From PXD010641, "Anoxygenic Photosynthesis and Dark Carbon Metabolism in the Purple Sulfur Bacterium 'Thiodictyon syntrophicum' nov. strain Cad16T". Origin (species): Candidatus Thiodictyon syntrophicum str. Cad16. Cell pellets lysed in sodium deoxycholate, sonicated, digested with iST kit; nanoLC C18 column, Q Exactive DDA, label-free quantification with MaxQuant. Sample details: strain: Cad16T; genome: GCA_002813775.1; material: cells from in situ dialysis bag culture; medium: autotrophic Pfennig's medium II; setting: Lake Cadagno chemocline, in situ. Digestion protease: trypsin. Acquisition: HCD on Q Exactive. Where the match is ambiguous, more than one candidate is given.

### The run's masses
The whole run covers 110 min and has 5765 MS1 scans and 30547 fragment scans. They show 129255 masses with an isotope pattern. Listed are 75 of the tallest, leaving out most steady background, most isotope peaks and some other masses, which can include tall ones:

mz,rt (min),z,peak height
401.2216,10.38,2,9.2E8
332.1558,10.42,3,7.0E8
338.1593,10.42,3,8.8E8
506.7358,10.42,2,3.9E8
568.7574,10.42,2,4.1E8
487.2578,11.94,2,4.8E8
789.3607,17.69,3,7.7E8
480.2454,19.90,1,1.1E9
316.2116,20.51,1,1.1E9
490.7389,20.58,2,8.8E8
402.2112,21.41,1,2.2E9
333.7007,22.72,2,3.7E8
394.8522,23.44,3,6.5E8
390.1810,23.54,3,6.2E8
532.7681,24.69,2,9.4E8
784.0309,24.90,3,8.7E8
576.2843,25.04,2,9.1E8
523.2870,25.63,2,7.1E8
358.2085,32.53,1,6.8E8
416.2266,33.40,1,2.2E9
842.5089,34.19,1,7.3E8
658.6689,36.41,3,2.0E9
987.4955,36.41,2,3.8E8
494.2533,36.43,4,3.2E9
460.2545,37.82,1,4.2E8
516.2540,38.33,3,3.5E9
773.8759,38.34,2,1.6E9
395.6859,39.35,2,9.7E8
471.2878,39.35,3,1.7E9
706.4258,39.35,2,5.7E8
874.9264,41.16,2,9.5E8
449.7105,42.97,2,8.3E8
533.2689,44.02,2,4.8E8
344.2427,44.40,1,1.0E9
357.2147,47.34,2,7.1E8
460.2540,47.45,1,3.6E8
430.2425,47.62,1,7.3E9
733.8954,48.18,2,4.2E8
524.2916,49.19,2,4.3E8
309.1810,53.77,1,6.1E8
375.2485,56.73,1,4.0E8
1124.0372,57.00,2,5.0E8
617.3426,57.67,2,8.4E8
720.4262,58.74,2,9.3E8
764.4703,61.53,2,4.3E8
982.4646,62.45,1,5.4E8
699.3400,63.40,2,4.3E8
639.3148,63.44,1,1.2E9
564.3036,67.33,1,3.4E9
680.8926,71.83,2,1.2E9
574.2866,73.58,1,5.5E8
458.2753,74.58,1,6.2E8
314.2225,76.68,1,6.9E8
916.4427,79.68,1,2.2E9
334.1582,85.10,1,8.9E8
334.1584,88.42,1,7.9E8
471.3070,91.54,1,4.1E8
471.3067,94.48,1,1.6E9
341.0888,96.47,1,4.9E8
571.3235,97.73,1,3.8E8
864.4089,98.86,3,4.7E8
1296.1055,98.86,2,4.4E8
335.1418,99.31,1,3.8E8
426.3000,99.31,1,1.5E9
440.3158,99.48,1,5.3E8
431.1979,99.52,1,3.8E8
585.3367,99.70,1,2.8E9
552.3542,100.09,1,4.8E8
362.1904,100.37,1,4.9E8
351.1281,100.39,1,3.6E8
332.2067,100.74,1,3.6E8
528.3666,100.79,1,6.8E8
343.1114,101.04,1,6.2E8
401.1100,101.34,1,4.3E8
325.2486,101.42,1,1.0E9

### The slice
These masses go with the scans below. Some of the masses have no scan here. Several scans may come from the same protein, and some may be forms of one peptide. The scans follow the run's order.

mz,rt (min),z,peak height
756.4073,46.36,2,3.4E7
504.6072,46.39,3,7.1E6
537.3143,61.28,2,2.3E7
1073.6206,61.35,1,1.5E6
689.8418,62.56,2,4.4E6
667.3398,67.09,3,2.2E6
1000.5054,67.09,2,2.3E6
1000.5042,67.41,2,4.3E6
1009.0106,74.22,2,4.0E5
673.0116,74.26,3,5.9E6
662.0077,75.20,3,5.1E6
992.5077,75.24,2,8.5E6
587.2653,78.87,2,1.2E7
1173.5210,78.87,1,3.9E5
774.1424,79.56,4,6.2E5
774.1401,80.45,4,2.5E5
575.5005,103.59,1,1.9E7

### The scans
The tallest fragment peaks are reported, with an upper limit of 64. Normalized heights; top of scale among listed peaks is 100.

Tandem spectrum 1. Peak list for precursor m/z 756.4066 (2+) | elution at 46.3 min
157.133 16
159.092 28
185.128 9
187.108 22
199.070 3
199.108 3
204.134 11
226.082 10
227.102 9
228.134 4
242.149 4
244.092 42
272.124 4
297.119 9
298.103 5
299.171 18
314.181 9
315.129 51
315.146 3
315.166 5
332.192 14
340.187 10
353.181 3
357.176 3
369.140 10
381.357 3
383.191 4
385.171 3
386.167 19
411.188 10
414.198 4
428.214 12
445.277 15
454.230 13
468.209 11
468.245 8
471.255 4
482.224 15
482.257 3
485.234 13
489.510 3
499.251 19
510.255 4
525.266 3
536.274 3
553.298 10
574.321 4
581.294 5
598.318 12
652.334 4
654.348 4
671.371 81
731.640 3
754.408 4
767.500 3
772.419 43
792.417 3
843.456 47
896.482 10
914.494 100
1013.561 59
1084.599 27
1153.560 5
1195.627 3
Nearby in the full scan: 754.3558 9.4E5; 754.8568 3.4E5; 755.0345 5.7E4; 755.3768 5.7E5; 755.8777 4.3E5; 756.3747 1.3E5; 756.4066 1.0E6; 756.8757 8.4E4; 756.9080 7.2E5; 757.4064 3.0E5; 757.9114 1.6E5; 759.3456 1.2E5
Ion assignments: 157.13 a2, 185.13 b2, 187.11 y2-NH3, 199.11 internal TP, 204.13 y2, 226.08 internal NE-H2O, 227.10 internal PE, 228.13 internal LN, 242.15 internal LQ, 244.09 internal NE, 297.12 internal NEA-H2O, 299.17 b3, 314.18 y3-H2O, 315.13 internal NEA, 315.17 y3-NH3, 332.19 y3, 340.19 internal PEL, 357.18 internal LNE, 411.19 b4-NH3, 414.20 internal NEAV, 428.21 b4, 445.28 y4, 468.25 internal PELQ, 471.26 a5, 482.22 b5-NH3, 499.25 b5, 525.27 internal PELQG, 574.32 y5, 581.29 b6-NH3, 598.32 b6, 652.33 b7-NH3, 654.35 y6-NH3, 671.37 y6, 754.41 y7-H2O, 772.42 y7, 843.46 y8, 896.48 y9-H2O, 914.49 y9, 1013.56 y10, 1084.60 y11, 1195.63 y12-H2O
Rank 1: ALNEAVAATPELQGK, probability 0.99

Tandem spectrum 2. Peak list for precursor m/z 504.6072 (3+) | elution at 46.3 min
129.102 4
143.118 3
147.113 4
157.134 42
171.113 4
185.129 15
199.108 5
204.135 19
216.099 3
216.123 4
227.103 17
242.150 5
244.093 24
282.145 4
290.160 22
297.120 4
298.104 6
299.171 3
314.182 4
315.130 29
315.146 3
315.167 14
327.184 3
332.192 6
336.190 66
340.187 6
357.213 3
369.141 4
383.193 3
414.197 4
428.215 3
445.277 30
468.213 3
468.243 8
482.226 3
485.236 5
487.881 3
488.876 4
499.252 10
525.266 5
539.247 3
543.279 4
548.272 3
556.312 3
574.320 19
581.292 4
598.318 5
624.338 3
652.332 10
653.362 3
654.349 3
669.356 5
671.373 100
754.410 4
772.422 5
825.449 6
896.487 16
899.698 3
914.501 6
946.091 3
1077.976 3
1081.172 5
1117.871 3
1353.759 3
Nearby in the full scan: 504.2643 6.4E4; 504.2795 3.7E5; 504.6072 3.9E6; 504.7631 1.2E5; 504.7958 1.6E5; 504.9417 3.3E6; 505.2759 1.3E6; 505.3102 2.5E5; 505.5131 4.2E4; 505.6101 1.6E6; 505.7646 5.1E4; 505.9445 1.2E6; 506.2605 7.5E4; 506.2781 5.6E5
The same neutral mass as scan 1, in a different charge state and at about the same time. The peaks in common include that scan's b6, y2, y3, y4, y5, y6, y7 and y9.
Ion assignments: 129.10 y1-H2O, 143.12 internal AV-CO, 147.11 y1, 157.13 a2, 171.11 internal AV, 185.13 b2, 199.11 internal TP, 204.14 y2, 216.10 internal NE-CO, 227.10 internal PE, 242.15 internal LQ, 244.09 internal NE, 282.15 b3-NH3, 297.12 internal NEA-H2O, 299.17 b3, 314.18 y3-H2O, 315.13 internal NEA, 315.17 y3-NH3, 327.18 y6-H2O²⁺, 332.19 y3, 336.19 y6²⁺, 340.19 internal PEL, 414.20 internal NEAV, 428.22 b4, 445.28 y4, 468.24 internal PELQ, 482.23 b5-NH3, 499.25 b5, 525.27 internal PELQG, 556.31 y5-H2O, 574.32 y5, 581.29 b6-NH3, 598.32 b6, 652.33 b7-NH3, 653.36 y6-H2O, 654.35 y6-NH3, 669.36 b7, 671.37 y6, 754.41 y7-H2O, 772.42 y7, 825.45 y8-H2O, 896.49 y9-H2O, 914.50 y9
Rank 1: ALNEAVAATPELQGK, probability 0.99

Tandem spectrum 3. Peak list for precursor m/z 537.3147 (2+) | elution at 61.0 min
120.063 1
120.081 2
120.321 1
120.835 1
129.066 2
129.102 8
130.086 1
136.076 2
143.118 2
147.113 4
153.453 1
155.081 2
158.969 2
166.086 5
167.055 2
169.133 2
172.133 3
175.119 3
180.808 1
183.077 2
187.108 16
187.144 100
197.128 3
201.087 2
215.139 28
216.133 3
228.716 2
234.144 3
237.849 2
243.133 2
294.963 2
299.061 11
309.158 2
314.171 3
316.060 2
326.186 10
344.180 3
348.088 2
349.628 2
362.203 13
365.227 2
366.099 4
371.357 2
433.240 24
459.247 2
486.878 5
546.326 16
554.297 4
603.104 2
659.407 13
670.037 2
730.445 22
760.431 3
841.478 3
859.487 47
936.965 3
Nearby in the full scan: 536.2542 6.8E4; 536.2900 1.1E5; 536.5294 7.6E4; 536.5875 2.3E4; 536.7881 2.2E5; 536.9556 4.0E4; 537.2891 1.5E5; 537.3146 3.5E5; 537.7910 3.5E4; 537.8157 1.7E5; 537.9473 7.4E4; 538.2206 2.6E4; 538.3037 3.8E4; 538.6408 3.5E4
Ion assignments: 129.07 internal AG, 129.10 y1-H2O, 130.09 y1-NH3, 147.11 y1, 183.08 internal EA-H2O, 187.14 a2, 197.13 b2-H2O, 201.09 internal EA, 215.14 b2, 216.13 y2-H2O, 234.14 y2, 243.13 internal LE, 314.17 internal LEA, 344.18 b3, 362.20 y4, 433.24 y5, 546.33 y6, 659.41 y7, 730.45 y8, 841.48 y9-H2O, 859.49 y9
Rank 1: TLEALLAGASK, probability 0.99

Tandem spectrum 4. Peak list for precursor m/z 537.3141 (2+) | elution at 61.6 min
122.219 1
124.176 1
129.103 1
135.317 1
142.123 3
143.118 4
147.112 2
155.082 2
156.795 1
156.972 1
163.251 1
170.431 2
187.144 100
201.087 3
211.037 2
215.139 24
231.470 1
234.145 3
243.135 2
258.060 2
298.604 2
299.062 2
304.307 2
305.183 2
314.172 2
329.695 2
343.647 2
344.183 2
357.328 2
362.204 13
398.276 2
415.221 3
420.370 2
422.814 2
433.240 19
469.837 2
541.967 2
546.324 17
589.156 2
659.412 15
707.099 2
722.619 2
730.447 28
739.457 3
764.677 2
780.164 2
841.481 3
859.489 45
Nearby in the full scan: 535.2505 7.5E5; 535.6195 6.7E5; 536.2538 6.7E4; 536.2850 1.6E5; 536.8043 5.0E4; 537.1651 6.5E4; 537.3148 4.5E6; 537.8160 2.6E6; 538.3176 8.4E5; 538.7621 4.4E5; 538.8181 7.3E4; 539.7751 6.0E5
Same precursor as scan 3. Shared peaks include that scan's y1, y2, y4, y5, y6, y7, y8 and y9.
Ion assignments: 129.10 y1-H2O, 147.11 y1, 187.14 a2, 201.09 internal EA, 215.14 b2, 234.15 y2, 243.14 internal LE, 305.18 y3, 314.17 internal LEA, 344.18 b3, 362.20 y4, 415.22 b4, 433.24 y5, 546.32 y6, 659.41 y7, 730.45 y8, 841.48 y9-H2O, 859.49 y9
Rank 1: TLEALLAGASK, probability 0.99

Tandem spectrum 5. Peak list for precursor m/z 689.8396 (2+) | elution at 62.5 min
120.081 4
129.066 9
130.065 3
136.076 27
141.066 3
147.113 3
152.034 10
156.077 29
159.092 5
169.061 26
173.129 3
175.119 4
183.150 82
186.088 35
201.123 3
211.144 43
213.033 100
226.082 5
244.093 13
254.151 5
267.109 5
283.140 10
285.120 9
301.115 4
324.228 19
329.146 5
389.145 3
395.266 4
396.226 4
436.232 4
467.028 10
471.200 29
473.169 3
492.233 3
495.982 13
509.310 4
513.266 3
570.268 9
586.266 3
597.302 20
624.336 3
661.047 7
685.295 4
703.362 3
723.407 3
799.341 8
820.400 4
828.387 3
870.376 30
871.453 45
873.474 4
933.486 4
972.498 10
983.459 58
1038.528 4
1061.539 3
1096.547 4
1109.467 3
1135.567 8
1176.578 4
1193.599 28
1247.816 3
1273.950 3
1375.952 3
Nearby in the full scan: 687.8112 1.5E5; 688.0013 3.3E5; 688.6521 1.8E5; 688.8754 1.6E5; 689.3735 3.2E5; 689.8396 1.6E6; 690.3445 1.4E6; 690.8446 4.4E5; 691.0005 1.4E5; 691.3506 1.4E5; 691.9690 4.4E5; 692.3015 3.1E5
Ion assignments: 156.08 y1, 159.09 imm W, 169.06 b2-NH3, 186.09 b2, 267.11 y2-H2O, 283.14 b3, 285.12 y2, 301.12 internal AND, 324.23 internal PIL, 329.15 internal NDV, 395.27 internal PILA, 396.23 b4, 471.20 y3, 492.23 y8²⁺, 509.31 b5, 570.27 y4, 597.30 y10²⁺, 624.34 internal PILAND, 685.30 y5, 799.34 y6, 870.38 y7, 983.46 y8, 1096.55 y9, 1176.58 y10-NH3, 1193.60 y10
Rank 1: GQPILANDVWEH, probability 0.99

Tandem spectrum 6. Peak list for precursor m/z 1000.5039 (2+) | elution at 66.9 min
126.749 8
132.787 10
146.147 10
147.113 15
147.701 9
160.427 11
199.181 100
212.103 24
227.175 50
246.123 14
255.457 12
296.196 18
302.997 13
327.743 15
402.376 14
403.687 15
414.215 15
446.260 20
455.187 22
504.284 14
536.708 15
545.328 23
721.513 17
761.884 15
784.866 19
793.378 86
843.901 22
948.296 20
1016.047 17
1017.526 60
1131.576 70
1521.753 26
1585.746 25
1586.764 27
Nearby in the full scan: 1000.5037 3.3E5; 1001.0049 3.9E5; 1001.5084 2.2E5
Ion assignments: 147.11 y1, 199.18 a2, 212.10 internal PN, 227.18 b2, 296.20 b3-H2O, 446.26 y4, 455.19 internal PNQD, 545.33 y5, 784.87 y14-NH3²⁺, 793.38 y14²⁺, 843.90 y15²⁺, 1017.53 y9, 1131.58 y10, 1521.75 y14-CH4SO, 1585.75 y14
Rank 1: IISTPNQDNPLM(ox)DVAEVK, probability 0.90

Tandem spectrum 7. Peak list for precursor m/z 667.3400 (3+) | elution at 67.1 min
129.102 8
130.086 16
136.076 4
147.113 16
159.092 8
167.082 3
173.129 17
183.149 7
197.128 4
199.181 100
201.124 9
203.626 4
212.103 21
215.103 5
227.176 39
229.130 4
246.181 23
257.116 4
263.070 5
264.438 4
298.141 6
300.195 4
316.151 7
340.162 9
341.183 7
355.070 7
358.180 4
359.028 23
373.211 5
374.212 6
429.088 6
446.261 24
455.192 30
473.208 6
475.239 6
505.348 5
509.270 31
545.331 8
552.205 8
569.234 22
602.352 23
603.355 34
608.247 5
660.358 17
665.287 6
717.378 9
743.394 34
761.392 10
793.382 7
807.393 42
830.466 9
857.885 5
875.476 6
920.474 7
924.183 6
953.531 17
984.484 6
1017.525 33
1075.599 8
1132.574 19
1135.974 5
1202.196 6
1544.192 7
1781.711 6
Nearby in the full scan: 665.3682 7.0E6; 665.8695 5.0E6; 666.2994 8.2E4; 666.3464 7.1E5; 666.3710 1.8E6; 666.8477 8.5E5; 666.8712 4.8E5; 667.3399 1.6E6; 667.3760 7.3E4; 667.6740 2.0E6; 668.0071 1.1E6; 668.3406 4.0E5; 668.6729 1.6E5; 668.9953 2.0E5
Same neutral mass as scan 6, at another charge and at about the same time. Recurring here: that scan's b2, y1, y4, y5, y9 and y14²⁺.
Ion assignments: 129.10 y1-H2O, 130.09 y1-NH3, 147.11 y1, 173.13 internal IS-CO, 199.18 a2, 201.12 internal IS, 212.10 internal PN, 215.10 internal DV, 227.18 b2, 246.18 y2, 263.07 internal M(ox)D, 340.16 internal PNQ, 358.18 internal PLM(ox), 446.26 y4, 455.19 internal PNQD, 473.21 internal PLM(ox)D, 509.27 y9²⁺, 545.33 y5, 569.23 internal PNQDN, 660.36 y6, 743.39 y7-CH4SO, 793.38 y14²⁺, 807.39 y7, 920.47 y8, 953.53 y9-CH4SO, 1017.53 y9
Rank 1: IISTPNQDNPLM(ox)DVAEVK, probability 0.99

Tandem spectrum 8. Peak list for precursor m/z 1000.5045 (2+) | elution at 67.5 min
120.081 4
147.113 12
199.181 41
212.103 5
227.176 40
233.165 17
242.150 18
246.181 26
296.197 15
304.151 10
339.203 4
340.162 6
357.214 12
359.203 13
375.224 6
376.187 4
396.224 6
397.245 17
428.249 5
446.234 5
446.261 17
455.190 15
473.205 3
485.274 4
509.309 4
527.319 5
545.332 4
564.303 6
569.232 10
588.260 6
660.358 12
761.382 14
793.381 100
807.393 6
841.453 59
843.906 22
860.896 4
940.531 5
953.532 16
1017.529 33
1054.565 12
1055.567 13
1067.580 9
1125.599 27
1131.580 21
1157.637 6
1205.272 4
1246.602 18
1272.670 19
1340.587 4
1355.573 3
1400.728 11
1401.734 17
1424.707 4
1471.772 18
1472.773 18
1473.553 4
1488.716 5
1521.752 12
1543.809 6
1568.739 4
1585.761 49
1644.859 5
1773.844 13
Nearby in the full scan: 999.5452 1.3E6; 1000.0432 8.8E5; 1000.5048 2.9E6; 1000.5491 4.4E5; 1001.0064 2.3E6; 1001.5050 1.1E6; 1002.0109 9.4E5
Same precursor as scan 6. Recurring here: scan 6's y1, y4, y5, y9, y10, y14, y14²⁺ and y15²⁺.
Ion assignments: 147.11 y1, 199.18 a2, 212.10 internal PN, 227.18 b2, 246.18 y2, 296.20 b3-H2O, 340.16 internal PNQ, 357.21 y3-H2O, 375.22 y3, 397.25 b4-H2O, 428.25 y4-H2O, 446.26 y4, 455.19 internal PNQD, 473.21 internal PLM(ox)D, 527.32 y5-H2O, 545.33 y5, 569.23 internal PNQDN, 660.36 y6, 761.38 y14-CH4SO²⁺, 793.38 y14²⁺, 807.39 y7, 843.91 y15²⁺, 953.53 y9-CH4SO, 1017.53 y9, 1067.58 y10-CH4SO, 1131.58 y10, 1246.60 y11, 1424.71 y13-CH4SO, 1521.75 y14-CH4SO, 1568.74 y14-NH3, 1585.76 y14, 1773.84 y16
Rank 1: IISTPNQDNPLM(ox)DVAEVK, probability 0.99

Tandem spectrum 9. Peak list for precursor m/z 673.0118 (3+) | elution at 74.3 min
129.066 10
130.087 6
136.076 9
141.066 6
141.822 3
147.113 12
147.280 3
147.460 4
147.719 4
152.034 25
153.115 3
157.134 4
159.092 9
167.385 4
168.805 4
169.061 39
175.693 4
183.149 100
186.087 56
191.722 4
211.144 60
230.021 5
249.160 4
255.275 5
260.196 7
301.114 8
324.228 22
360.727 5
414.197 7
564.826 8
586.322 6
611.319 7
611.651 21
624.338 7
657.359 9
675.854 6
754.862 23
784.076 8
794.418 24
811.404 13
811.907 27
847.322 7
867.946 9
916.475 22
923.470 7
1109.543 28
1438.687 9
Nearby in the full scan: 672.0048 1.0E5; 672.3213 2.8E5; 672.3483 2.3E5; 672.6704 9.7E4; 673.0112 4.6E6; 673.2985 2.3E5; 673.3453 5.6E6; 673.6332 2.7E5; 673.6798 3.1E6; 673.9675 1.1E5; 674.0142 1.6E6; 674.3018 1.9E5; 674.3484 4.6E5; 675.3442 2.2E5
Compared with scan 5, the neutral mass is about 638.35 Da heavier. Recurring here: scan 5's b2. Shifted by that mass, divided by the ion's charge: that scan's y1 to 794.42 (y6 here), y2 to 923.47 (y7 here), y3 to 1109.54 (y8 here), y8²⁺ to 811.40 (y13²⁺ here), y10²⁺ to 916.48 (y15²⁺ here).
Ion assignments: 130.09 y1-NH3, 136.08 imm Y, 147.11 y1, 159.09 imm W, 169.06 b2-NH3, 183.15 internal PI-CO, 186.09 b2, 211.14 internal PI, 260.20 y2, 301.11 internal AND, 324.23 internal PIL, 414.20 internal LAND, 586.32 y4, 611.32 y15³⁺, 624.34 internal PILAND, 657.36 y5, 754.86 y12²⁺, 794.42 y6, 811.40 y13²⁺, 867.95 y14²⁺, 916.48 y15²⁺, 923.47 y7, 1109.54 y8
Rank 1: GQPILANDVWEHAYYLK, probability 0.99

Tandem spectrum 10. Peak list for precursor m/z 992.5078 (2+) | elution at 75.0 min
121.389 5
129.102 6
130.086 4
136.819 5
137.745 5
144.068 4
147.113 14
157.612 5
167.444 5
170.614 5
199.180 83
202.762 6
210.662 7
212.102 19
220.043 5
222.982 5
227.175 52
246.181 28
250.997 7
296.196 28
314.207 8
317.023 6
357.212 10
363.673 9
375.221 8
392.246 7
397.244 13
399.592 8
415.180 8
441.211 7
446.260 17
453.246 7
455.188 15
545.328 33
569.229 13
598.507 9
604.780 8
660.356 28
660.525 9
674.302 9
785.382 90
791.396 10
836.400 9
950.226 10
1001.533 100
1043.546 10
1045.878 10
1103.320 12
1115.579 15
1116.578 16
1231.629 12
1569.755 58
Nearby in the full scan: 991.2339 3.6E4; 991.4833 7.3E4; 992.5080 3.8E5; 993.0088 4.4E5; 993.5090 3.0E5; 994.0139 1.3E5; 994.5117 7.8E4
Relative to scan 6, this peptide measures about 15.99 Da lighter. Recurring here: that scan's b2, y1, y4 and y5. Shifted by that mass, divided by the ion's charge: that scan's y9 to 1001.53, y10 to 1115.58, y14 to 1569.76, y14²⁺ to 785.38.
Ion assignments: 129.10 y1-H2O, 130.09 y1-NH3, 147.11 y1, 199.18 a2, 212.10 internal PN, 227.18 b2, 246.18 y2, 296.20 b3-H2O, 314.21 b3, 357.21 y3-H2O, 375.22 y3, 397.24 b4-H2O, 415.18 internal DVAE, 441.21 internal TPNQ, 446.26 y4, 455.19 internal PNQD, 545.33 y5, 569.23 internal PNQDN, 660.36 y6, 785.38 y14²⁺, 791.40 y7, 1001.53 y9, 1115.58 y10, 1116.58 y10+i, 1569.76 y14
Rank 1: IISTPNQDNPLMDVAEVK, probability 0.99

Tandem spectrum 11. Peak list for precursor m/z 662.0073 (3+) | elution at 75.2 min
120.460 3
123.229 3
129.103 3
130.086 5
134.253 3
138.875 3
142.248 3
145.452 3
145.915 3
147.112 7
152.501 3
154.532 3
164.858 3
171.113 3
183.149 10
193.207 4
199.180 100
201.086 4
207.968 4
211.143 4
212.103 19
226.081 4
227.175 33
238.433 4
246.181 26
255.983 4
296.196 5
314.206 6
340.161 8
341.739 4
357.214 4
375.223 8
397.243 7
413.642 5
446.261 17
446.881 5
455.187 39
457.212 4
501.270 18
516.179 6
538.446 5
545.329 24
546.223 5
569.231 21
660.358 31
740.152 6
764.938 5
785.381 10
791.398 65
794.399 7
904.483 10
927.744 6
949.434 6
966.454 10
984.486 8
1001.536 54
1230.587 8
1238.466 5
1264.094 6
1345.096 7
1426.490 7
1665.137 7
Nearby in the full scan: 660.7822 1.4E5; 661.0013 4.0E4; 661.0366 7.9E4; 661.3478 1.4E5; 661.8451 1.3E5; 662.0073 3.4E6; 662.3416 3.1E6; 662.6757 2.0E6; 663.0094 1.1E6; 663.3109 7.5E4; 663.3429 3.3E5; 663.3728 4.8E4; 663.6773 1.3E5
Same neutral mass as scan 10, in a different charge state and at about the same time. The peaks in common include scan 10's y2, y3, y4, y5, y6, y7, y9 and y14²⁺.
Ion assignments: 129.10 y1-H2O, 130.09 y1-NH3, 147.11 y1, 171.11 internal VA, 183.15 internal PL-CO, 199.18 a2, 201.09 internal AE, 211.14 internal PL, 212.10 internal PN, 227.18 b2, 246.18 y2, 296.20 b3-H2O, 314.21 b3, 340.16 internal PNQ, 357.21 y3-H2O, 375.22 y3, 397.24 b4-H2O, 446.26 y4, 455.19 internal PNQD, 457.21 internal PLMD, 501.27 y9²⁺, 545.33 y5, 569.23 internal PNQDN, 660.36 y6, 785.38 y14²⁺, 791.40 y7, 904.48 y8, 966.45 b9-NH3, 1001.54 y9, 1230.59 y11
Rank 1: IISTPNQDNPLMDVAEVK, probability 0.99

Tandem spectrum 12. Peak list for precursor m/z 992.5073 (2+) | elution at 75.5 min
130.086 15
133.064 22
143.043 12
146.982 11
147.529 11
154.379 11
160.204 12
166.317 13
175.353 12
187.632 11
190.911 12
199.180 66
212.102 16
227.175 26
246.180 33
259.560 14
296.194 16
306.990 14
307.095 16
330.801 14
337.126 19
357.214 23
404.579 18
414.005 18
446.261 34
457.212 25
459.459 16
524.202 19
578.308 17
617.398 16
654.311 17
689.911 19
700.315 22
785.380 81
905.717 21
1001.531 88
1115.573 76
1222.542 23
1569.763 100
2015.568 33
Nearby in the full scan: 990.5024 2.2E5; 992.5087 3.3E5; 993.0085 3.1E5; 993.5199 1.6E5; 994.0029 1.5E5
Same neutral mass as scan 11, in a different charge state and at about the same time. Shared peaks include that scan's b2, y2, y4, y9 and y14²⁺.
Ion assignments: 130.09 y1-NH3, 199.18 a2, 212.10 internal PN, 227.18 b2, 246.18 y2, 296.19 b3-H2O, 357.21 y3-H2O, 446.26 y4, 457.21 internal PLMD, 785.38 y14²⁺, 1001.53 y9, 1115.57 y10, 1569.76 y14
Rank 1: IISTPNQDNPLMDVAEVK, probability 0.90

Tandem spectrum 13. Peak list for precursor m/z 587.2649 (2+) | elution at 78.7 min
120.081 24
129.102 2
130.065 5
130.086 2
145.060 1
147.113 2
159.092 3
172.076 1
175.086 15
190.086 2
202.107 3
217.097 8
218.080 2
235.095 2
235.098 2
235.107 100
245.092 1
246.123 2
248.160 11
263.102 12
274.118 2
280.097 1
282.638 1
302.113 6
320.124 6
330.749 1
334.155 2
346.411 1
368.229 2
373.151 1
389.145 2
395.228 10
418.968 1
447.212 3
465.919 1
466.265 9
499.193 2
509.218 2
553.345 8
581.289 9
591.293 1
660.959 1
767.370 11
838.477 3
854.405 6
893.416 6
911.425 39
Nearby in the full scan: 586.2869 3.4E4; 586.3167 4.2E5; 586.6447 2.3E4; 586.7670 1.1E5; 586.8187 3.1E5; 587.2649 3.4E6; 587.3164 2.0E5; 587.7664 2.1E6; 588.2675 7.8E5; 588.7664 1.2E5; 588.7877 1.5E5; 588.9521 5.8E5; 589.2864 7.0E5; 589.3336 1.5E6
Ion assignments: 120.08 imm F, 129.10 y1-H2O, 130.09 y1-NH3, 145.06 internal GS, 147.11 y1, 159.09 imm W, 235.11 a2, 245.09 b2-H2O, 246.12 internal SW-CO, 248.16 y2, 263.10 b2, 274.12 internal SW, 282.64 y5-NH3²⁺, 302.11 b3-H2O, 320.12 b3, 373.15 internal WDA, 389.15 b4-H2O, 395.23 y3, 447.21 y8-H2O²⁺, 466.27 y4, 581.29 y5, 767.37 y6, 854.41 y7, 893.42 y8-H2O, 911.43 y8
Rank 1: DFGSWDAFTK, probability 0.99

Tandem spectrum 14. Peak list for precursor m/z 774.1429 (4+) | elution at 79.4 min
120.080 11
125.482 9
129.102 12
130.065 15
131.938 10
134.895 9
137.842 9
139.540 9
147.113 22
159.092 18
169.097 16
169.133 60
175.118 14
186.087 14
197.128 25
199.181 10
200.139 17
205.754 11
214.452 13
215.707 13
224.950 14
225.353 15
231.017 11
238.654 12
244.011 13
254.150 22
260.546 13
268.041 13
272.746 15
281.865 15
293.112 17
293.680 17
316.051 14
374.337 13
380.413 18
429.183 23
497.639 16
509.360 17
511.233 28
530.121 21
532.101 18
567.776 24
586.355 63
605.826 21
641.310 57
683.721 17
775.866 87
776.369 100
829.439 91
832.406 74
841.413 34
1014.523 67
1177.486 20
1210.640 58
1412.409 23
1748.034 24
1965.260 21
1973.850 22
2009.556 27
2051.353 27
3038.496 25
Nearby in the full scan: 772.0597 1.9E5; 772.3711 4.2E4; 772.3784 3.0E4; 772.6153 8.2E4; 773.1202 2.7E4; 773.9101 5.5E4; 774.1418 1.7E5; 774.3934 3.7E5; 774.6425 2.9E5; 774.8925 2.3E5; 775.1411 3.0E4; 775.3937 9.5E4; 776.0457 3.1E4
Ion assignments: 120.08 imm F, 129.10 y1-H2O, 147.11 y1, 159.09 imm W, 169.10 internal AP, 169.13 internal PV-CO, 186.09 internal GQ, 197.13 internal PV, 200.14 a2, 254.15 internal PVG, 293.68 y6²⁺, 511.23 b10²⁺, 567.78 b11²⁺, 586.36 y6, 605.83 y13²⁺, 641.31 b12²⁺, 775.87 b14-H2O²⁺, 776.37 b14-H2O²⁺+i, 829.44 y9, 832.41 b15-H2O²⁺, 841.41 b15²⁺, 1014.52 y11, 1210.64 y13
Rank 1: NLGGGHYNHALFWTLMAPVGQGGEPSAALK, probability 0.90

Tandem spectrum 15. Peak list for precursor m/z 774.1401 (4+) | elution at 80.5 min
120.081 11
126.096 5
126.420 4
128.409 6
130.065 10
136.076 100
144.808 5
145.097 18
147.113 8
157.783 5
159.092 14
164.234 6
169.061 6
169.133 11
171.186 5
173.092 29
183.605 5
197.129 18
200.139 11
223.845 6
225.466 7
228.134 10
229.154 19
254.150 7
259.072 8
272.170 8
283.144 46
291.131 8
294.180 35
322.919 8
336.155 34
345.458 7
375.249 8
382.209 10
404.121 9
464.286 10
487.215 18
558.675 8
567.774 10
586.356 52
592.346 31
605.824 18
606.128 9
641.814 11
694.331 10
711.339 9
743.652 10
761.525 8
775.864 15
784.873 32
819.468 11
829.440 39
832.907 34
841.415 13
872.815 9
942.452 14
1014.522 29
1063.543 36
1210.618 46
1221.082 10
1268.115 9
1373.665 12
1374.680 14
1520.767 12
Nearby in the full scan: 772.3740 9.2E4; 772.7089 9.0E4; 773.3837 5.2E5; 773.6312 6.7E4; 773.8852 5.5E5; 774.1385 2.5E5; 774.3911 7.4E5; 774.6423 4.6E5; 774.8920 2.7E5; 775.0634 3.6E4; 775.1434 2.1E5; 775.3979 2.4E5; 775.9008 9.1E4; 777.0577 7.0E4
The same precursor as scan 14. The peaks in common include scan 14's b11²⁺, b15²⁺, y1, y6, y9, y11 and y13²⁺.
Ion assignments: 120.08 imm F, 136.08 imm Y, 147.11 y1, 159.09 imm W, 169.13 internal PV-CO, 197.13 internal PV, 200.14 a2, 228.13 b2, 254.15 internal PVG, 382.21 internal PVGQ, 567.77 b11²⁺, 586.36 y6, 605.82 y13²⁺, 775.86 b14-H2O²⁺, 784.87 b14²⁺, 829.44 y9, 832.91 b15-NH3²⁺, 841.42 b15²⁺, 942.45 b17²⁺, 1014.52 y11
Rank 1: NLGGGHYNHALFWTLMAPVGQGGEPSAALK, probability 0.90

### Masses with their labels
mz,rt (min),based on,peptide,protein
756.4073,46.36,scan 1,ALNEAVAATPELQGK,Superoxide dismutase (A0A2K8UBW3)
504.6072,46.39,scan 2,ALNEAVAATPELQGK,Superoxide dismutase (A0A2K8UBW3)
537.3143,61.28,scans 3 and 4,TLEALLAGASK,Superoxide dismutase (A0A2K8UBW3)
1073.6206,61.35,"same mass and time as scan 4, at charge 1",TLEALLAGASK,Superoxide dismutase (A0A2K8UBW3)
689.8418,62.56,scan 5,GQPILANDVWEH,Superoxide dismutase (A0A2K8UBW3)
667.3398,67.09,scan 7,IISTPNQDNPLM(ox)DVAEVK,Superoxide dismutase (A0A2K8UBW3)
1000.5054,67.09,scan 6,IISTPNQDNPLM(ox)DVAEVK,Superoxide dismutase (A0A2K8UBW3)
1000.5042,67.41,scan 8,IISTPNQDNPLM(ox)DVAEVK,Superoxide dismutase (A0A2K8UBW3)
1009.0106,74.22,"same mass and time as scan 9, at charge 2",GQPILANDVWEHAYYLK,Superoxide dismutase (A0A2K8UBW3)
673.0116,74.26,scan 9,GQPILANDVWEHAYYLK,Superoxide dismutase (A0A2K8UBW3)
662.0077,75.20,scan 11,IISTPNQDNPLMDVAEVK,Superoxide dismutase (A0A2K8UBW3)
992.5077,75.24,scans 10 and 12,IISTPNQDNPLMDVAEVK,Superoxide dismutase (A0A2K8UBW3)
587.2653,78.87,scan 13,DFGSWDAFTK,Superoxide dismutase (A0A2K8UBW3)
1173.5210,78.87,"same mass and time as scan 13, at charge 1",DFGSWDAFTK,Superoxide dismutase (A0A2K8UBW3)
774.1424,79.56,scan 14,NLGGGHYNHALFWTLMAPVGQGGEPSAALK,Superoxide dismutase (A0A2K8UBW3)
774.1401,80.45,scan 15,NLGGGHYNHALFWTLMAPVGQGGEPSAALK,Superoxide dismutase (A0A2K8UBW3)
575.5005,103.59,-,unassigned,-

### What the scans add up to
- Scans 1, 2, 3, 4, 5, 6, 7, 8, 9, 10, 11, 12, 13, 14 and 15: 7 peptides of Superoxide dismutase (THSYN_20405, A0A2K8UBW3, Candidatus Thiodictyon). These scans cover residues 81-106, 112-141, 147-156 and 182-216 of its 246 residues.